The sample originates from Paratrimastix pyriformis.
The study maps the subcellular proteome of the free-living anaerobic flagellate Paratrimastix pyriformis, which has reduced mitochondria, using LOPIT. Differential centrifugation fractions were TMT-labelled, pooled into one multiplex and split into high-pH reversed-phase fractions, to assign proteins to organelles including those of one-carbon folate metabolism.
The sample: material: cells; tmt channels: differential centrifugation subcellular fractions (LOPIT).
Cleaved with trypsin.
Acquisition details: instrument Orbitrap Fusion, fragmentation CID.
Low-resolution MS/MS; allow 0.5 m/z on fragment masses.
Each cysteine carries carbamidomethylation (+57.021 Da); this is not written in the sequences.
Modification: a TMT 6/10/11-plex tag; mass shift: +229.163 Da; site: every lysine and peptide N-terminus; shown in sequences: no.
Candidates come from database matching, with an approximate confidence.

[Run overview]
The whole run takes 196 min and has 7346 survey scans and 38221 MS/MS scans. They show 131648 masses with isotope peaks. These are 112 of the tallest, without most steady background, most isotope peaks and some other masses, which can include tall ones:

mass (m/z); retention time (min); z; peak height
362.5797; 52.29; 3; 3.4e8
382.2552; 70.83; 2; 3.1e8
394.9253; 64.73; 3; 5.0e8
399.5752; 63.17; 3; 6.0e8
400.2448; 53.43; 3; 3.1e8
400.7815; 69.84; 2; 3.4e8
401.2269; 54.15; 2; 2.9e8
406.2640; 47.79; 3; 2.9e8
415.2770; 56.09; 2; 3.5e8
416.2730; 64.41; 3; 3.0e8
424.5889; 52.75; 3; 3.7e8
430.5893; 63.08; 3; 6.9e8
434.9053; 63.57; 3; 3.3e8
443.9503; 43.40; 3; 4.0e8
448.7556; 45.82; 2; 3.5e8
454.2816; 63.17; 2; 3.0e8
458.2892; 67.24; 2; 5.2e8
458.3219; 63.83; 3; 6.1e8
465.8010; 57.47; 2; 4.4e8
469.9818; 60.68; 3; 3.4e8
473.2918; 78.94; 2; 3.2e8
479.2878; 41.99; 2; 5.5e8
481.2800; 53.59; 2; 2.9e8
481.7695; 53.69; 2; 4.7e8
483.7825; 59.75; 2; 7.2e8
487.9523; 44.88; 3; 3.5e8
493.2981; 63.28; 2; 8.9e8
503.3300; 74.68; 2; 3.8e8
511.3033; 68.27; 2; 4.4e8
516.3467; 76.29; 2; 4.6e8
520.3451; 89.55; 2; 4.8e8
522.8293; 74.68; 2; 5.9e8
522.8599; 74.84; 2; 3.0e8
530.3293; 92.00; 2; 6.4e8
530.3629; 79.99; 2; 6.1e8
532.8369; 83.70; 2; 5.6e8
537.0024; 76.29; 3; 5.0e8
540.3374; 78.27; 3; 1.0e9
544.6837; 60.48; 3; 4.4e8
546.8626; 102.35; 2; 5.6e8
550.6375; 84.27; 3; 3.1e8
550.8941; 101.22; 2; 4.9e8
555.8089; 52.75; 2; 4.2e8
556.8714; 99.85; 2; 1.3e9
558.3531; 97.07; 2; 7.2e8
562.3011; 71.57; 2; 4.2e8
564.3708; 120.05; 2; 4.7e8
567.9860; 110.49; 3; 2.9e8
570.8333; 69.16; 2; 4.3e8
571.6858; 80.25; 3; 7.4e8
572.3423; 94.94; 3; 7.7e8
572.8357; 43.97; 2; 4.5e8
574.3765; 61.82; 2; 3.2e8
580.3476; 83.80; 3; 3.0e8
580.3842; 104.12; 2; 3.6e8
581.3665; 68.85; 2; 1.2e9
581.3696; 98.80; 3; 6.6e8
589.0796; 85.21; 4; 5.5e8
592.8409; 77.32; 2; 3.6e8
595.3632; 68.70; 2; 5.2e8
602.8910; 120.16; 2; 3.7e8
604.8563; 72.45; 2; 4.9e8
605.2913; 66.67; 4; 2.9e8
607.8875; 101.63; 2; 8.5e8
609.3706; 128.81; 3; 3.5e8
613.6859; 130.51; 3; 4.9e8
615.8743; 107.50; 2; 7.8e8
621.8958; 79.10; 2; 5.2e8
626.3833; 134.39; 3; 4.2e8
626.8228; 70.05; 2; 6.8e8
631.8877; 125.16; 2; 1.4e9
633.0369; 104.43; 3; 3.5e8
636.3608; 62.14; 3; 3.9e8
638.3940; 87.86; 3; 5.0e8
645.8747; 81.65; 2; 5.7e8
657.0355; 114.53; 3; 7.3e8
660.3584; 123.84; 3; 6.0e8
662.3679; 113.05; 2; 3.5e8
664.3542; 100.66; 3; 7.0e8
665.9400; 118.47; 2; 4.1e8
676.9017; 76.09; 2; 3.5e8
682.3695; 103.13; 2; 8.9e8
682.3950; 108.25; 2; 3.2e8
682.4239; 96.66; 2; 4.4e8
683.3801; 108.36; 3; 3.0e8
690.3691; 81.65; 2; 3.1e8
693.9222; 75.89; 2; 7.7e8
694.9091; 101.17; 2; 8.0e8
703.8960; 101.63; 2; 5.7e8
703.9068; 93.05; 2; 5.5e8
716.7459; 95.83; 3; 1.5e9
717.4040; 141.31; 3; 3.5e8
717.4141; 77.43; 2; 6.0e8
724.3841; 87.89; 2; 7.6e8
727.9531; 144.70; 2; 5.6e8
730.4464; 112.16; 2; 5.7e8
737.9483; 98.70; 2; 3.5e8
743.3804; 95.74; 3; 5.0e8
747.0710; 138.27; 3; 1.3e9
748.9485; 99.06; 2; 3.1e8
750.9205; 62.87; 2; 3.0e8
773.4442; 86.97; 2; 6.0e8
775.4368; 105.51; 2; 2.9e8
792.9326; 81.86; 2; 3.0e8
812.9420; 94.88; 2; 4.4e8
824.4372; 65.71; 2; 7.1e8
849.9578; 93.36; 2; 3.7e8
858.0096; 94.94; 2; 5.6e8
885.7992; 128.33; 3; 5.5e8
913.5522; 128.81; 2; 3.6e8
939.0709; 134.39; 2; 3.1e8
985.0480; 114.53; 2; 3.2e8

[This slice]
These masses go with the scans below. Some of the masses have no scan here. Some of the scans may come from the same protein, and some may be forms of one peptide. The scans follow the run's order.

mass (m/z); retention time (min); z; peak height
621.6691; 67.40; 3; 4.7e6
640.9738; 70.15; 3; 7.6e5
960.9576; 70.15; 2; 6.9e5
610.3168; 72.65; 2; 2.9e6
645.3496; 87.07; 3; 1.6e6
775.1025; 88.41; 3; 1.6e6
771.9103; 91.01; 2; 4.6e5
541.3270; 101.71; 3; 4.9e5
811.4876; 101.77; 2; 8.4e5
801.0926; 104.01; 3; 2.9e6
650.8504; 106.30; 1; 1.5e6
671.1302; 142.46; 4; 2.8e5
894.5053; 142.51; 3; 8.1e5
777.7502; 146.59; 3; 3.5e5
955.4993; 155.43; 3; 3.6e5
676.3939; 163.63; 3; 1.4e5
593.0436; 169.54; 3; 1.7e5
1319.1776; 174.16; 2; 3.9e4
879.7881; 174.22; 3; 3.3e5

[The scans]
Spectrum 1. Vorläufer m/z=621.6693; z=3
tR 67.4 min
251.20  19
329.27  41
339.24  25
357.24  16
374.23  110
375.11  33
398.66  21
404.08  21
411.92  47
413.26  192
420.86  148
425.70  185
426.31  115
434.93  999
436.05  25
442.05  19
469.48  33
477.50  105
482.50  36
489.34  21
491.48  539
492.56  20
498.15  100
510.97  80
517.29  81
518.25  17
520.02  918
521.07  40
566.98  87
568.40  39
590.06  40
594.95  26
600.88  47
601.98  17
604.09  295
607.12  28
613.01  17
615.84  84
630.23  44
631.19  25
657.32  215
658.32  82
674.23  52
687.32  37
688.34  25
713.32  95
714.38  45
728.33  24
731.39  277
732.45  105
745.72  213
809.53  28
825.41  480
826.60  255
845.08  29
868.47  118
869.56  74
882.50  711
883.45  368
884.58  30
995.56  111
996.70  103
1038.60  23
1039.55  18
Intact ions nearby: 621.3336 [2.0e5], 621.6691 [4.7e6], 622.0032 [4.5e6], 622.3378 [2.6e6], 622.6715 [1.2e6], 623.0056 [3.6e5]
Ion assignments: 374.23: y3 +QAR; 657.32: y6 +PAD; 329.27: y6 2+; 728.33: y7 +A; 825.41: y8 +P; 413.26: y8 2+; 882.50: y9 +G; 995.56: y10 +L; 498.15: y10 2+; 566.98: y11 2+ +H; 517.29: b3 +TGE; 630.23: b4 +L; 731.39: b5 +T; 868.47: b6 +H; 434.93: b6 2+; 491.48: b7 2+ +L; 1038.60: b8 +G; 520.02: b8 2+; 568.40: b9 2+ +P; 604.09: b10 2+ +A; 745.72: b13 2+ +PAD; 809.53: b14 2+ +Q; 845.08: b15 2+ +A; 713.32: b5-H2O; 510.97: b8-H2O 2+; 615.84: prec-H2O 3+; 375.11: y3 13C; 518.25: b3 13C; 658.32: y6 13C; 714.38: b5-H2O 13C; 732.45: b5 13C; 826.60: y8 13C; 869.56: b6 13C; 883.45: y9 13C; 1039.55: b8 13C
Assignment: TGELTHLGPAPADQAR, probability 99%
Source protein: Regulator of MON1-CCZ1 complex N-terminal domain-containing protein (PAPYR_3464, A0ABQ8UPP9)

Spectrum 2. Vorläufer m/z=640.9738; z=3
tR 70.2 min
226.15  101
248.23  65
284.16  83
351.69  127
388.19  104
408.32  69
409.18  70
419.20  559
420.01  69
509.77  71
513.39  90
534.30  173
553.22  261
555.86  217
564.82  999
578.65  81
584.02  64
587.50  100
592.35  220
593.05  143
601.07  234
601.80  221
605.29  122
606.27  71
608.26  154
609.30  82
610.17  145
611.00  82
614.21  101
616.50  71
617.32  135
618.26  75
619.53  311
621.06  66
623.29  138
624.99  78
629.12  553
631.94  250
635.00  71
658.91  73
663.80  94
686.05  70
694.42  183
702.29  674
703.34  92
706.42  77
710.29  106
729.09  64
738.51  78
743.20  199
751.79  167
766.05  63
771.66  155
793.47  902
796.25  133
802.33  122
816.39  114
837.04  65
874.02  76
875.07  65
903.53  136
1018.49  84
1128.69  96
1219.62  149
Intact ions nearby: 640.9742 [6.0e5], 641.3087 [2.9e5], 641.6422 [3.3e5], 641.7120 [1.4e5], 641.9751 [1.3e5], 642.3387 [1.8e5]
Ion assignments: 419.20: y3 +PFR; 534.30: y4 +D; 605.29: y5 +A; 702.29: y6 +P; 351.69: y6 2+; 816.39: y7 +N; 903.53: y8 +S; 1128.69: y10 +PQ; 564.82: y10 2+; 608.26: y11 2+ +S; 619.53: b4; 706.42: b5 +S; 793.47: b6 +S; 1018.49: b8 +PQ; 509.77: b8 2+; 553.22: b9 2+ +S; 1219.62: b10 +N; 658.91: b11 2+ +P; 694.42: b12 2+ +A; 751.79: b13 2+ +D; 874.02: b15 2+ +PF; 555.86: y10-H2O 2+; 635.00: prec-H2O 3+; 420.01: y3 13C; 703.34: y6 13C
Assignment: AASCSSPQSNPADPFR, probability 99%
Source protein: Regulator of MON1-CCZ1 complex N-terminal domain-containing protein (PAPYR_3464, A0ABQ8UPP9)

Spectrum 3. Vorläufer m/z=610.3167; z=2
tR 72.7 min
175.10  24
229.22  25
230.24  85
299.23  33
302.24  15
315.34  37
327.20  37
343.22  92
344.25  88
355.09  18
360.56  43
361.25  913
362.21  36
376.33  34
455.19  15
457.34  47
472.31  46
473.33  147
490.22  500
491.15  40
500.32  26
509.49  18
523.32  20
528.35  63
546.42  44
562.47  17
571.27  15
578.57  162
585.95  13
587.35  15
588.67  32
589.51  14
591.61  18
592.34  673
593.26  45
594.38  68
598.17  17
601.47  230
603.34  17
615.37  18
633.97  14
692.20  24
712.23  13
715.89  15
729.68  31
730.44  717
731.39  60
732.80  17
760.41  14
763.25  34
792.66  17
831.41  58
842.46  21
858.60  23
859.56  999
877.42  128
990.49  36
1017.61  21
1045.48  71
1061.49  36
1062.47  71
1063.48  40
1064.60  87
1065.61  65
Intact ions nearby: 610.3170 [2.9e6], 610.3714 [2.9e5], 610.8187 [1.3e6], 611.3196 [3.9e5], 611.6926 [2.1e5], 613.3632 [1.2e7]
Ion assignments: 175.10: y1 +R; 361.25: y2 +W; 490.22: y3 +E; 877.42: y7; 457.34: b2 +LN; 528.35: b3 +A; 615.37: b4 +S; 730.44: b5 +D; 859.56: b6 +E; 1045.48: b7 +W; 472.31: y3-H2O; 473.33: y3-NH3; 842.46: b6-NH3; 315.34: a1; 500.32: a3; 1017.61: a7; 343.22: b1 or y2-H2O; 601.47: prec-H2O 2+; 362.21: y2 13C; 491.15: y3 13C; 731.39: b5 13C
Assignment: LNASDEWR, probability 99%
Source protein: Nucleolar 27S pre-rRNA processing Urb2/Npa2 C-terminal domain-containing protein (PAPYR_2978, A0ABQ8USQ2)

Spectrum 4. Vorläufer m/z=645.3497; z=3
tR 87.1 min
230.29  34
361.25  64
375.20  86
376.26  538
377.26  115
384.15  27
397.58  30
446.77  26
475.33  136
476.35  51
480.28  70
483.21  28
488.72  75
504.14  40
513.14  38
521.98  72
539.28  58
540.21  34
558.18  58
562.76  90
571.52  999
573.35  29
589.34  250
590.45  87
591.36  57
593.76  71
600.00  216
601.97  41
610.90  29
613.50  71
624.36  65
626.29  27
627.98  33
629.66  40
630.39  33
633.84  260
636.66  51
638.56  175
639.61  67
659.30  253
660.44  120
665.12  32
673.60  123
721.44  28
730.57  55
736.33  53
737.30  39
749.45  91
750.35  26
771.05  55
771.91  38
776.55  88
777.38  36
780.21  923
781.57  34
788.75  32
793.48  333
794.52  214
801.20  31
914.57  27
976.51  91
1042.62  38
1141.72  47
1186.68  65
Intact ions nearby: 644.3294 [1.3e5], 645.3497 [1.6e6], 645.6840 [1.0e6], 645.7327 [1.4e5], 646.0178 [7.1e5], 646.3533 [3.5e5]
Ion assignments: no ion series assigned
Assignment: unknown

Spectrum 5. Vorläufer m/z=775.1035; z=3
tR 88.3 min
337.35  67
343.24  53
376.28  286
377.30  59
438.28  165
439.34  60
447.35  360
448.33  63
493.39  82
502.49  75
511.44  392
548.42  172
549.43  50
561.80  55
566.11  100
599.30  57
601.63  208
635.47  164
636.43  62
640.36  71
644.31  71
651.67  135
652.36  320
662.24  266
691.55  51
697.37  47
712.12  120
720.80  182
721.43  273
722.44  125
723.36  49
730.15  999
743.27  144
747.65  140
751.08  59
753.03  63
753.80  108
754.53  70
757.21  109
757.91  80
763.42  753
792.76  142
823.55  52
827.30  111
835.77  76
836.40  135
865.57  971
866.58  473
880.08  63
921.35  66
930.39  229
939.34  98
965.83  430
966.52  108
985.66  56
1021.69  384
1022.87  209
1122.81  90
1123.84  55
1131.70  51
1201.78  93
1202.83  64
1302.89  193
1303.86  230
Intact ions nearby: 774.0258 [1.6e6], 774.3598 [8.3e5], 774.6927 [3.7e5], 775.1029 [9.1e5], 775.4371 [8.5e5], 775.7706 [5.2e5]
Ion assignments: 376.28: y1 +K; 447.35: y2 +A; 548.42: y3 +T; 635.47: y4 +S; 823.55: y6 +TS; 1021.69: y8 +PT; 1122.81: y9 +T; 561.80: y9 2+; 730.15: y13 2+; 343.24: b1 +L; 511.44: b3 +PA; 640.36: b4 +E; 697.37: b5 +G; 865.57: b7 +PA; 566.11: b10 2+ +PPA; 1201.78: b11 +A; 601.63: b11 2+; 1302.89: b12 +T; 652.36: b12 2+; 751.08: b14 2+ +PT; 939.34: b18 2+; 493.39: b3-H2O; 691.55: b13-H2O 2+; 792.76: b15-H2O 2+; 965.83: b19-H2O 2+; 377.30: y1 13C; 448.33: y2 13C; 549.43: y3 13C; 636.43: y4 13C; 866.58: b7 13C; 1022.87: y8 13C; 1123.84: y9 13C; 1202.83: b11 13C
Assignment: LPAEGPAPPAATPTTSSTAK, probability 99%
Source protein: Vps51 (PAPYR_5388, A0ABQ8UI03)

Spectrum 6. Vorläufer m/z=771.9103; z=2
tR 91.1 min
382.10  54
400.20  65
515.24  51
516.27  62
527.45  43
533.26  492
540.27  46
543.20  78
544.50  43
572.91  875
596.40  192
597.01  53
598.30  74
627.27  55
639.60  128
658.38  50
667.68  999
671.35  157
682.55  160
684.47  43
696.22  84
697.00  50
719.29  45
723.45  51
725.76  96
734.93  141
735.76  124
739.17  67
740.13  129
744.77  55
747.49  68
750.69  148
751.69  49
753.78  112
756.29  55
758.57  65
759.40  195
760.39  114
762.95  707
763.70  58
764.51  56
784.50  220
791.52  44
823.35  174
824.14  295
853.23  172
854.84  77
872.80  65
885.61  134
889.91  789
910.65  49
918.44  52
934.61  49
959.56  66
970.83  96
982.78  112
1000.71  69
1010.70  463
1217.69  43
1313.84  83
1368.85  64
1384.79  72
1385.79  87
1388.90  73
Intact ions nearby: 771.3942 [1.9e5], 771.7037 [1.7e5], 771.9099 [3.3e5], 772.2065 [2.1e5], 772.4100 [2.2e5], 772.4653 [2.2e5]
Ion assignments: 533.26: y4; 759.40: y6 +PE; 543.20: b3 +PSE; 671.35: b4 +Q; 784.50: b5 +L; 1010.70: b7 +PE; 1368.85: b10 +PFN; 516.27: y4-NH3; 762.95: prec-H2O 2+; 760.39: y6 13C
Assignment: PSEQLPEPFNR, probability 99%
Source protein: Vps51 (PAPYR_5388, A0ABQ8UI03)

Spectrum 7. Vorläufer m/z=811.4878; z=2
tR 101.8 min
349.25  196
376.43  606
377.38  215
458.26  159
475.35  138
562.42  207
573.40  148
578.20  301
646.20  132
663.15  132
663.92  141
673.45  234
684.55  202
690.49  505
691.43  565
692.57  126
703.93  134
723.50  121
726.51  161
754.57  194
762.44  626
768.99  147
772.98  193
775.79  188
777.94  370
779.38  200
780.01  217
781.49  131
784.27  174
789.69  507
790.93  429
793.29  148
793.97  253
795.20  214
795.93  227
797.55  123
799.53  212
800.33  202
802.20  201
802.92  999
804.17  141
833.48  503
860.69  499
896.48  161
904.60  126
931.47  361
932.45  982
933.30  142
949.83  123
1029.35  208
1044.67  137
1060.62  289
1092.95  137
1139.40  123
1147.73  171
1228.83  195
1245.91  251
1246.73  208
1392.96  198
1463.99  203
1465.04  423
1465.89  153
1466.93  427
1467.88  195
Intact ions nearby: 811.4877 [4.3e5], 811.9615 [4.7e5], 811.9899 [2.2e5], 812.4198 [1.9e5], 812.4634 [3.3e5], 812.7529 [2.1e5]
Ion assignments: 376.43: y1 +K; 475.35: y2 +V; 562.42: y3 +S; 690.49: y4 +Q; 789.69: y5 +V; 860.69: y6 +A; 931.47: y7 +A; 1044.67: y8 +L; 1245.91: y10 +SN; 578.20: b3 +FSN; 691.43: b4 +L; 762.44: b5 +A; 833.48: b6 +A; 932.45: b7 +V; 1060.62: b8 +Q; 1147.73: b9 +S; 458.26: y2-NH3; 349.25: a1; 673.45: b4-H2O or y4-NH3; 1228.83: b10-H2O or y10-NH3; 802.92: prec-H2O 2+; 692.57: b4 13C; 933.30: b7 13C
Assignment: FSNLAAVQSVK, probability 99%
Source protein: Regulator of MON1-CCZ1 complex N-terminal domain-containing protein (PAPYR_3464, A0ABQ8UPP9)

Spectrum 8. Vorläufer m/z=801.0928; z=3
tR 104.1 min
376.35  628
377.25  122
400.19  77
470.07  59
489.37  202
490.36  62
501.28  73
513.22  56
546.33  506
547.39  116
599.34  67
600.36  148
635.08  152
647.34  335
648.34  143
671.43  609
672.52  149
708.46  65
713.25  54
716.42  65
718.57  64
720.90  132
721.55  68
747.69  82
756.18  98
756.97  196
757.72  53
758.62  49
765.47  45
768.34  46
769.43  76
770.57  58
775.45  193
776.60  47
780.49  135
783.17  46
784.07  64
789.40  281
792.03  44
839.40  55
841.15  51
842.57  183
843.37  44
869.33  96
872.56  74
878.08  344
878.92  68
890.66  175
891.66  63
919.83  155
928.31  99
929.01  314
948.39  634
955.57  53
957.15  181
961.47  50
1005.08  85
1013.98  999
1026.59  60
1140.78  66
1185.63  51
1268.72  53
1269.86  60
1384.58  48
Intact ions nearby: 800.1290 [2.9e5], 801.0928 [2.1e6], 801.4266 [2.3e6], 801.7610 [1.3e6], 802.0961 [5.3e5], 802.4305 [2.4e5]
Ion assignments: 376.35: y1 +K; 489.37: y2 +L; 546.33: y3 +G; 647.34: y4 +T; 718.57: y5 +A; 775.45: y6 +G; 890.66: y7 +D; 961.47: y8 +A; 400.19: b2 +AV; 600.36: b4 +SL; 671.43: b5 +A; 768.34: b6 +P; 839.40: b7 +A; 599.34: b11 2+; 1268.72: b12 +A; 635.08: b12 2+; 720.90: b14 2+ +DG; 756.18: b15 2+ +A; 842.57: b17 2+ +DG; 878.08: b18 2+ +A; 928.31: b19 2+ +T; 957.15: b20 2+ +G; 1013.98: b21 2+ +L; 872.56: y7-H2O; 377.25: y1 13C; 490.36: y2 13C; 547.39: y3 13C; 648.34: y4 13C; 672.52: b5 13C; 776.60: y6 13C; 891.66: y7 13C
Assignment: AVSLAPADADGADGADGATGLK, probability 99%
Source protein: Nucleolar 27S pre-rRNA processing Urb2/Npa2 C-terminal domain-containing protein (PAPYR_2978, A0ABQ8USQ2)

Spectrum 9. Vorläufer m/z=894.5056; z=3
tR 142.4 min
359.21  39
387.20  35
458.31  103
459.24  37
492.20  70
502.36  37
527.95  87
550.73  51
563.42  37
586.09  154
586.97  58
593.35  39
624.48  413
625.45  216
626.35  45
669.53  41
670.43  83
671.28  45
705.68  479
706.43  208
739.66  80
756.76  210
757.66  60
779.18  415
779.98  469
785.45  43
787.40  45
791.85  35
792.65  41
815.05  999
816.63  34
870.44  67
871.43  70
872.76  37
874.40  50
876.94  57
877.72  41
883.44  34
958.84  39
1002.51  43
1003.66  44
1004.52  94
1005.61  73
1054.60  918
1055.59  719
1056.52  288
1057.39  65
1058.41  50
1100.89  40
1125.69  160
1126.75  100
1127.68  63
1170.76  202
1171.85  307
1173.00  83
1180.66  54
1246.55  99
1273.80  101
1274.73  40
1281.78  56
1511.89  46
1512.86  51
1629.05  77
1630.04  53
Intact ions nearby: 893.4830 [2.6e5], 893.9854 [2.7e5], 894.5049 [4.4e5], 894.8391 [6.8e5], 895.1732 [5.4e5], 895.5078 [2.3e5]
Ion assignments: 502.36: y4; 387.20: y7 2+ +EAA; 870.44: y8 +P; 1054.60: y10 +PS; 527.95: y10 2+; 1125.69: y11 +A; 563.42: y11 2+; 1511.89: y15; 756.76: y15 2+; 624.48: b4; 1170.76: b10; 586.09: b10 2+; 705.68: b13 2+ +PAA; 779.18: b14 2+ +F; 625.45: b4 13C; 1055.59: y10 13C; 1126.75: y11 13C; 1512.86: y15 13C
Assignment: APLLPPAPLAPAAFAPSPEAAAQQR, probability 90%
Source protein: Regulator of MON1-CCZ1 complex N-terminal domain-containing protein (PAPYR_3464, A0ABQ8UPP9)

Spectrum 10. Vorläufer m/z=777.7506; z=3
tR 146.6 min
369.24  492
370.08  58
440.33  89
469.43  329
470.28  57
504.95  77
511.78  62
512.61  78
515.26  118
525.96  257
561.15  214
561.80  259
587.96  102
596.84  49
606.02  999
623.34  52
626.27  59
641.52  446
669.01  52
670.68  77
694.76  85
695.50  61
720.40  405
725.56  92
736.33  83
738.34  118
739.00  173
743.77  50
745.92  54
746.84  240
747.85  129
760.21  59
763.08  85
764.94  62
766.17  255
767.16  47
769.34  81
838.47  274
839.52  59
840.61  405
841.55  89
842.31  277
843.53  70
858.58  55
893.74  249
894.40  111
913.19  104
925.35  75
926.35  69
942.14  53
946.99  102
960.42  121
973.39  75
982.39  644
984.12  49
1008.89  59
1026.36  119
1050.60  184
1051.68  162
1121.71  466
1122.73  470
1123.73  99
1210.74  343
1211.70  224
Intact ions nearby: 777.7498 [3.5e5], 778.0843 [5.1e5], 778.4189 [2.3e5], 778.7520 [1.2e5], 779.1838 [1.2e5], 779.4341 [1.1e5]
Ion assignments: 369.24: y3 +PPR; 440.33: y4 +A; 626.27: y5 +W; 838.47: y7 +PD; 925.35: y8 +S; 1026.36: y9 +T; 1210.74: y11 +PS; 606.02: y11 2+; 641.52: y12 2+ +A; 746.84: y14 2+ +PI; 515.26: b2 +WV; 725.56: b4 +PL; 840.61: b5 +D; 469.43: b6 2+ +P; 1050.60: b7 +I; 525.96: b7 2+; 1121.71: b8 +A; 982.39: b16 2+; 504.95: y9-H2O 2+; 596.84: y11-H2O 2+; 370.08: y3 13C; 839.52: y7 13C; 841.55: b5 13C; 1211.70: y11 13C
Assignment: WVPLDPIAPSTSPDWAPPR, probability 99%
Source protein: Tyrosine-protein kinase ephrin type A/B receptor-like domain-containing protein (PAPYR_6366, A0ABQ8UGR9)

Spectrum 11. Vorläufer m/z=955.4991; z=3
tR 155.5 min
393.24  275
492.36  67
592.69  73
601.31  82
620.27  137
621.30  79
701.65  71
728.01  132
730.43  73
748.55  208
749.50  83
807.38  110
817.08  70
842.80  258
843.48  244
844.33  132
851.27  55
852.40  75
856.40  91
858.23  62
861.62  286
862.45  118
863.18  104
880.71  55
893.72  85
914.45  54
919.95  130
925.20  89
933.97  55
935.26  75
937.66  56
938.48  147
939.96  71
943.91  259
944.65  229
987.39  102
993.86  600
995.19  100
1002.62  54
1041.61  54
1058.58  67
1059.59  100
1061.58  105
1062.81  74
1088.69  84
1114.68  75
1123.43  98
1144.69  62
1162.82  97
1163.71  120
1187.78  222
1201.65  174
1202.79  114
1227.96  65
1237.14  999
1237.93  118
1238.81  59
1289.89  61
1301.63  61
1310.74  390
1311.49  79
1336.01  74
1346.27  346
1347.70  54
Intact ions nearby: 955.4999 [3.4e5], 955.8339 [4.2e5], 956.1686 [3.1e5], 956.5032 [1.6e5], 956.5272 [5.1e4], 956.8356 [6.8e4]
Ion assignments: 393.24: y3 +FAR; 492.36: y4 +V; 620.27: y5 +Q; 748.55: y6 +Q; 861.62: y7 +L; 1061.58: y9 +TV; 1162.82: y10 +T; 987.39: b7; 1088.69: b8 +T; 1201.65: b9 +L; 1002.62: b19 2+; 1123.43: b21 2+ +LQ; 1144.69: y10-H2O; 995.19: y20-H2O 2+; 807.38: b15-H2O 2+; 893.72: b17-H2O 2+; 993.86: b19-H2O 2+; 749.50: y6 13C; 862.45: y7 13C; 1202.79: b9 13C
Assignment: LEDGDVETLSGGGATATTVLQQVFAR, probability 90%
Source protein: Nucleolar 27S pre-rRNA processing Urb2/Npa2 C-terminal domain-containing protein (PAPYR_2978, A0ABQ8USQ2)

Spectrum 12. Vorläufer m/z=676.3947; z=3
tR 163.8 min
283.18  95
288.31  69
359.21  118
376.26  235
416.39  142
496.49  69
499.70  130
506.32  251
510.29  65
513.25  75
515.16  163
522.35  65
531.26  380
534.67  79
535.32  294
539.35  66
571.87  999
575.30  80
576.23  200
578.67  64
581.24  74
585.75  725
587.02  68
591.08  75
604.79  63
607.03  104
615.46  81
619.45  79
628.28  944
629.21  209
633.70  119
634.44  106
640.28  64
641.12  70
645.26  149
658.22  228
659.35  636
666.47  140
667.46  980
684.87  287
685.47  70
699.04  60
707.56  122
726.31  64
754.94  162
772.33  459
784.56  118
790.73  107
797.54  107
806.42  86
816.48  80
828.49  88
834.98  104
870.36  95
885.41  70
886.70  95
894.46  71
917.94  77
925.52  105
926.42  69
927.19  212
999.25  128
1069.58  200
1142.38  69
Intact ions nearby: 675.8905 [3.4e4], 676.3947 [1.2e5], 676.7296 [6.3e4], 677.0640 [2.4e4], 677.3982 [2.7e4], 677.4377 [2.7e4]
Ion assignments: 288.31: y2 +LR; 359.21: y3 +A; 531.26: y5 +DG; 659.35: y6 +Q; 772.33: y7 +L; 885.41: y8 +L; 499.70: y9 2+ +L; 1069.58: y10 +A; 535.32: y10 2+; 578.67: y11 2+ +S; 515.16: b9 2+; 571.87: b10 2+ +L; 684.87: b12 2+ +LL; 834.98: b15 2+ +QDG; 870.36: b16 2+ +A; 927.19: b17 2+ +L; 513.25: y5-H2O; 506.32: b9-H2O 2+; 619.45: b11-H2O 2+; 416.39: y4 or b2; 628.28: b4 or b11 2+; 797.54: b14-H2O 2+ or y16-H2O 2+; 806.42: y16 2+ or b14 2+
Assignment: ADIVAATSALLLQDGALR, probability 99%
Source protein: Regulator of MON1-CCZ1 complex N-terminal domain-containing protein (PAPYR_3464, A0ABQ8UPP9)

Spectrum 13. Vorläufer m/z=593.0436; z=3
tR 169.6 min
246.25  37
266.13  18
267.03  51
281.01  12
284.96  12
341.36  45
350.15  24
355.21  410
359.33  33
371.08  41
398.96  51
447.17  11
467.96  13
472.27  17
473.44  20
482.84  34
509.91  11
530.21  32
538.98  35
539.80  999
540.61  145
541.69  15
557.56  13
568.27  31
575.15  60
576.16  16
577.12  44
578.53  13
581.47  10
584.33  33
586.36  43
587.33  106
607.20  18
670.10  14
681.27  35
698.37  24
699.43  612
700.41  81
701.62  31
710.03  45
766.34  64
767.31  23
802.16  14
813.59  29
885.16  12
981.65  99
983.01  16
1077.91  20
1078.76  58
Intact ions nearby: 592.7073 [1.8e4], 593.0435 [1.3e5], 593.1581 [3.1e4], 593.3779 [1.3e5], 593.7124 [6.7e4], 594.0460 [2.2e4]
Ion assignments: 246.25: y2 +AR; 359.33: y3 +I; 587.33: y5 +DI; 700.41: y6 +L; 813.59: y7 +I; 981.65: y9 +PA; 1078.76: y10 +P; 539.80: y10 2+; 586.36: b4; 699.43: b5 +L; 710.03: b12 2+
Assignment: ALATLPPAILDIIAR, probability 99%
Source protein: Nucleolar 27S pre-rRNA processing Urb2/Npa2 C-terminal domain-containing protein (PAPYR_2978, A0ABQ8USQ2)

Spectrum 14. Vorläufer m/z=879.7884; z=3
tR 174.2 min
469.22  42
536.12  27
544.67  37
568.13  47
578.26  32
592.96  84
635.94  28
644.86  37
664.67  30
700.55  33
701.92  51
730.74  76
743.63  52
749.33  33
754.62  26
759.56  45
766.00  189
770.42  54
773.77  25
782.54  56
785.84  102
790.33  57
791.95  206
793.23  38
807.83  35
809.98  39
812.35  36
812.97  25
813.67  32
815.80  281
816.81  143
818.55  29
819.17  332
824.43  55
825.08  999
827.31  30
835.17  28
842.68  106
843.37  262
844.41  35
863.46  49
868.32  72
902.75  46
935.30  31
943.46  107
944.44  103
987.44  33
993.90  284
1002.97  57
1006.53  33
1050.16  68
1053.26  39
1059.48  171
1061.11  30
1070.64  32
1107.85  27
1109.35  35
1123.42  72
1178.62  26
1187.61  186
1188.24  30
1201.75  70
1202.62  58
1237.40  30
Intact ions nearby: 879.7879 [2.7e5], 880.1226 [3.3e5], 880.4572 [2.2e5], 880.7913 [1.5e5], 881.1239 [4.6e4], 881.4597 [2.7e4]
Ion assignments: 1006.53: y9; 1178.62: y11 +AT; 987.44: b7; 1201.75: b9 +TL; 766.00: b14 2+; 1059.48: b20 2+; 843.37: b16-H2O 2+ or b16-NH3 2+; 993.90: b19-H2O 2+ or b19-NH3 2+; 1202.62: b9 13C
Assignment: LEDGDVETLSGGGATATTVLQQVF, probability 90%
Source protein: Nucleolar 27S pre-rRNA processing Urb2/Npa2 C-terminal domain-containing protein (PAPYR_2978, A0ABQ8USQ2)

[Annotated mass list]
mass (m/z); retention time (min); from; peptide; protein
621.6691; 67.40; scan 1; TGELTHLGPAPADQAR; Regulator of MON1-CCZ1 complex N-terminal domain-containing protein (A0ABQ8UPP9)
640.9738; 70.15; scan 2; AASCSSPQSNPADPFR; Regulator of MON1-CCZ1 complex N-terminal domain-containing protein (A0ABQ8UPP9)
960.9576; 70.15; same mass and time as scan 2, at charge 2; AASCSSPQSNPADPFR; Regulator of MON1-CCZ1 complex N-terminal domain-containing protein (A0ABQ8UPP9)
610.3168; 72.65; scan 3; LNASDEWR; Nucleolar 27S pre-rRNA processing Urb2/Npa2 C-terminal domain-containing protein (A0ABQ8USQ2)
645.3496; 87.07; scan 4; unlabelled; -
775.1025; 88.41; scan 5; LPAEGPAPPAATPTTSSTAK; Vps51 (A0ABQ8UI03)
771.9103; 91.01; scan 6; PSEQLPEPFNR; Vps51 (A0ABQ8UI03)
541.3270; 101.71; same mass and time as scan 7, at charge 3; FSNLAAVQSVK; Regulator of MON1-CCZ1 complex N-terminal domain-containing protein (A0ABQ8UPP9)
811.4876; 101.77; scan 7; FSNLAAVQSVK; Regulator of MON1-CCZ1 complex N-terminal domain-containing protein (A0ABQ8UPP9)
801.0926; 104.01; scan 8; AVSLAPADADGADGADGATGLK; Nucleolar 27S pre-rRNA processing Urb2/Npa2 C-terminal domain-containing protein (A0ABQ8USQ2)
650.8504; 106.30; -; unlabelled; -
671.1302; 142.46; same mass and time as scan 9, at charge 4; APLLPPAPLAPAAFAPSPEAAAQQR; Regulator of MON1-CCZ1 complex N-terminal domain-containing protein (A0ABQ8UPP9)
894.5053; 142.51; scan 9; APLLPPAPLAPAAFAPSPEAAAQQR; Regulator of MON1-CCZ1 complex N-terminal domain-containing protein (A0ABQ8UPP9)
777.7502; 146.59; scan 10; WVPLDPIAPSTSPDWAPPR; Tyrosine-protein kinase ephrin type A/B receptor-like domain-containing protein (A0ABQ8UGR9)
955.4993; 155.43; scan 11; LEDGDVETLSGGGATATTVLQQVFAR; Nucleolar 27S pre-rRNA processing Urb2/Npa2 C-terminal domain-containing protein (A0ABQ8USQ2)
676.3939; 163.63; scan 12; ADIVAATSALLLQDGALR; Regulator of MON1-CCZ1 complex N-terminal domain-containing protein (A0ABQ8UPP9)
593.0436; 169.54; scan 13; ALATLPPAILDIIAR; Nucleolar 27S pre-rRNA processing Urb2/Npa2 C-terminal domain-containing protein (A0ABQ8USQ2)
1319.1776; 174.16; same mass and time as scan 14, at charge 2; LEDGDVETLSGGGATATTVLQQVF; Nucleolar 27S pre-rRNA processing Urb2/Npa2 C-terminal domain-containing protein (A0ABQ8USQ2)
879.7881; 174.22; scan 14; LEDGDVETLSGGGATATTVLQQVF; Nucleolar 27S pre-rRNA processing Urb2/Npa2 C-terminal domain-containing protein (A0ABQ8USQ2)

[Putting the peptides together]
- Scans 1, 2, 7, 9 and 12: 5 peptides of Regulator of MON1-CCZ1 complex N-terminal domain-containing protein (PAPYR_3464, A0ABQ8UPP9). These scans cover residues 115-130, 1214-1229, 1347-1371, 3537-3554 and 3585-3595 of its 4200 residues.
- Scans 3, 8, 11, 13 and 14: 5 peptides of Nucleolar 27S pre-rRNA processing Urb2/Npa2 C-terminal domain-containing protein (PAPYR_2978, A0ABQ8USQ2). These scans cover residues 71-85, 363-388, 739-746 and 871-892 of its 1858 residues.
- Scans 5 and 6: 2 peptides of Vps51 (PAPYR_5388, A0ABQ8UI03). These scans cover residues 645-664 and 791-801 of its 1069 residues.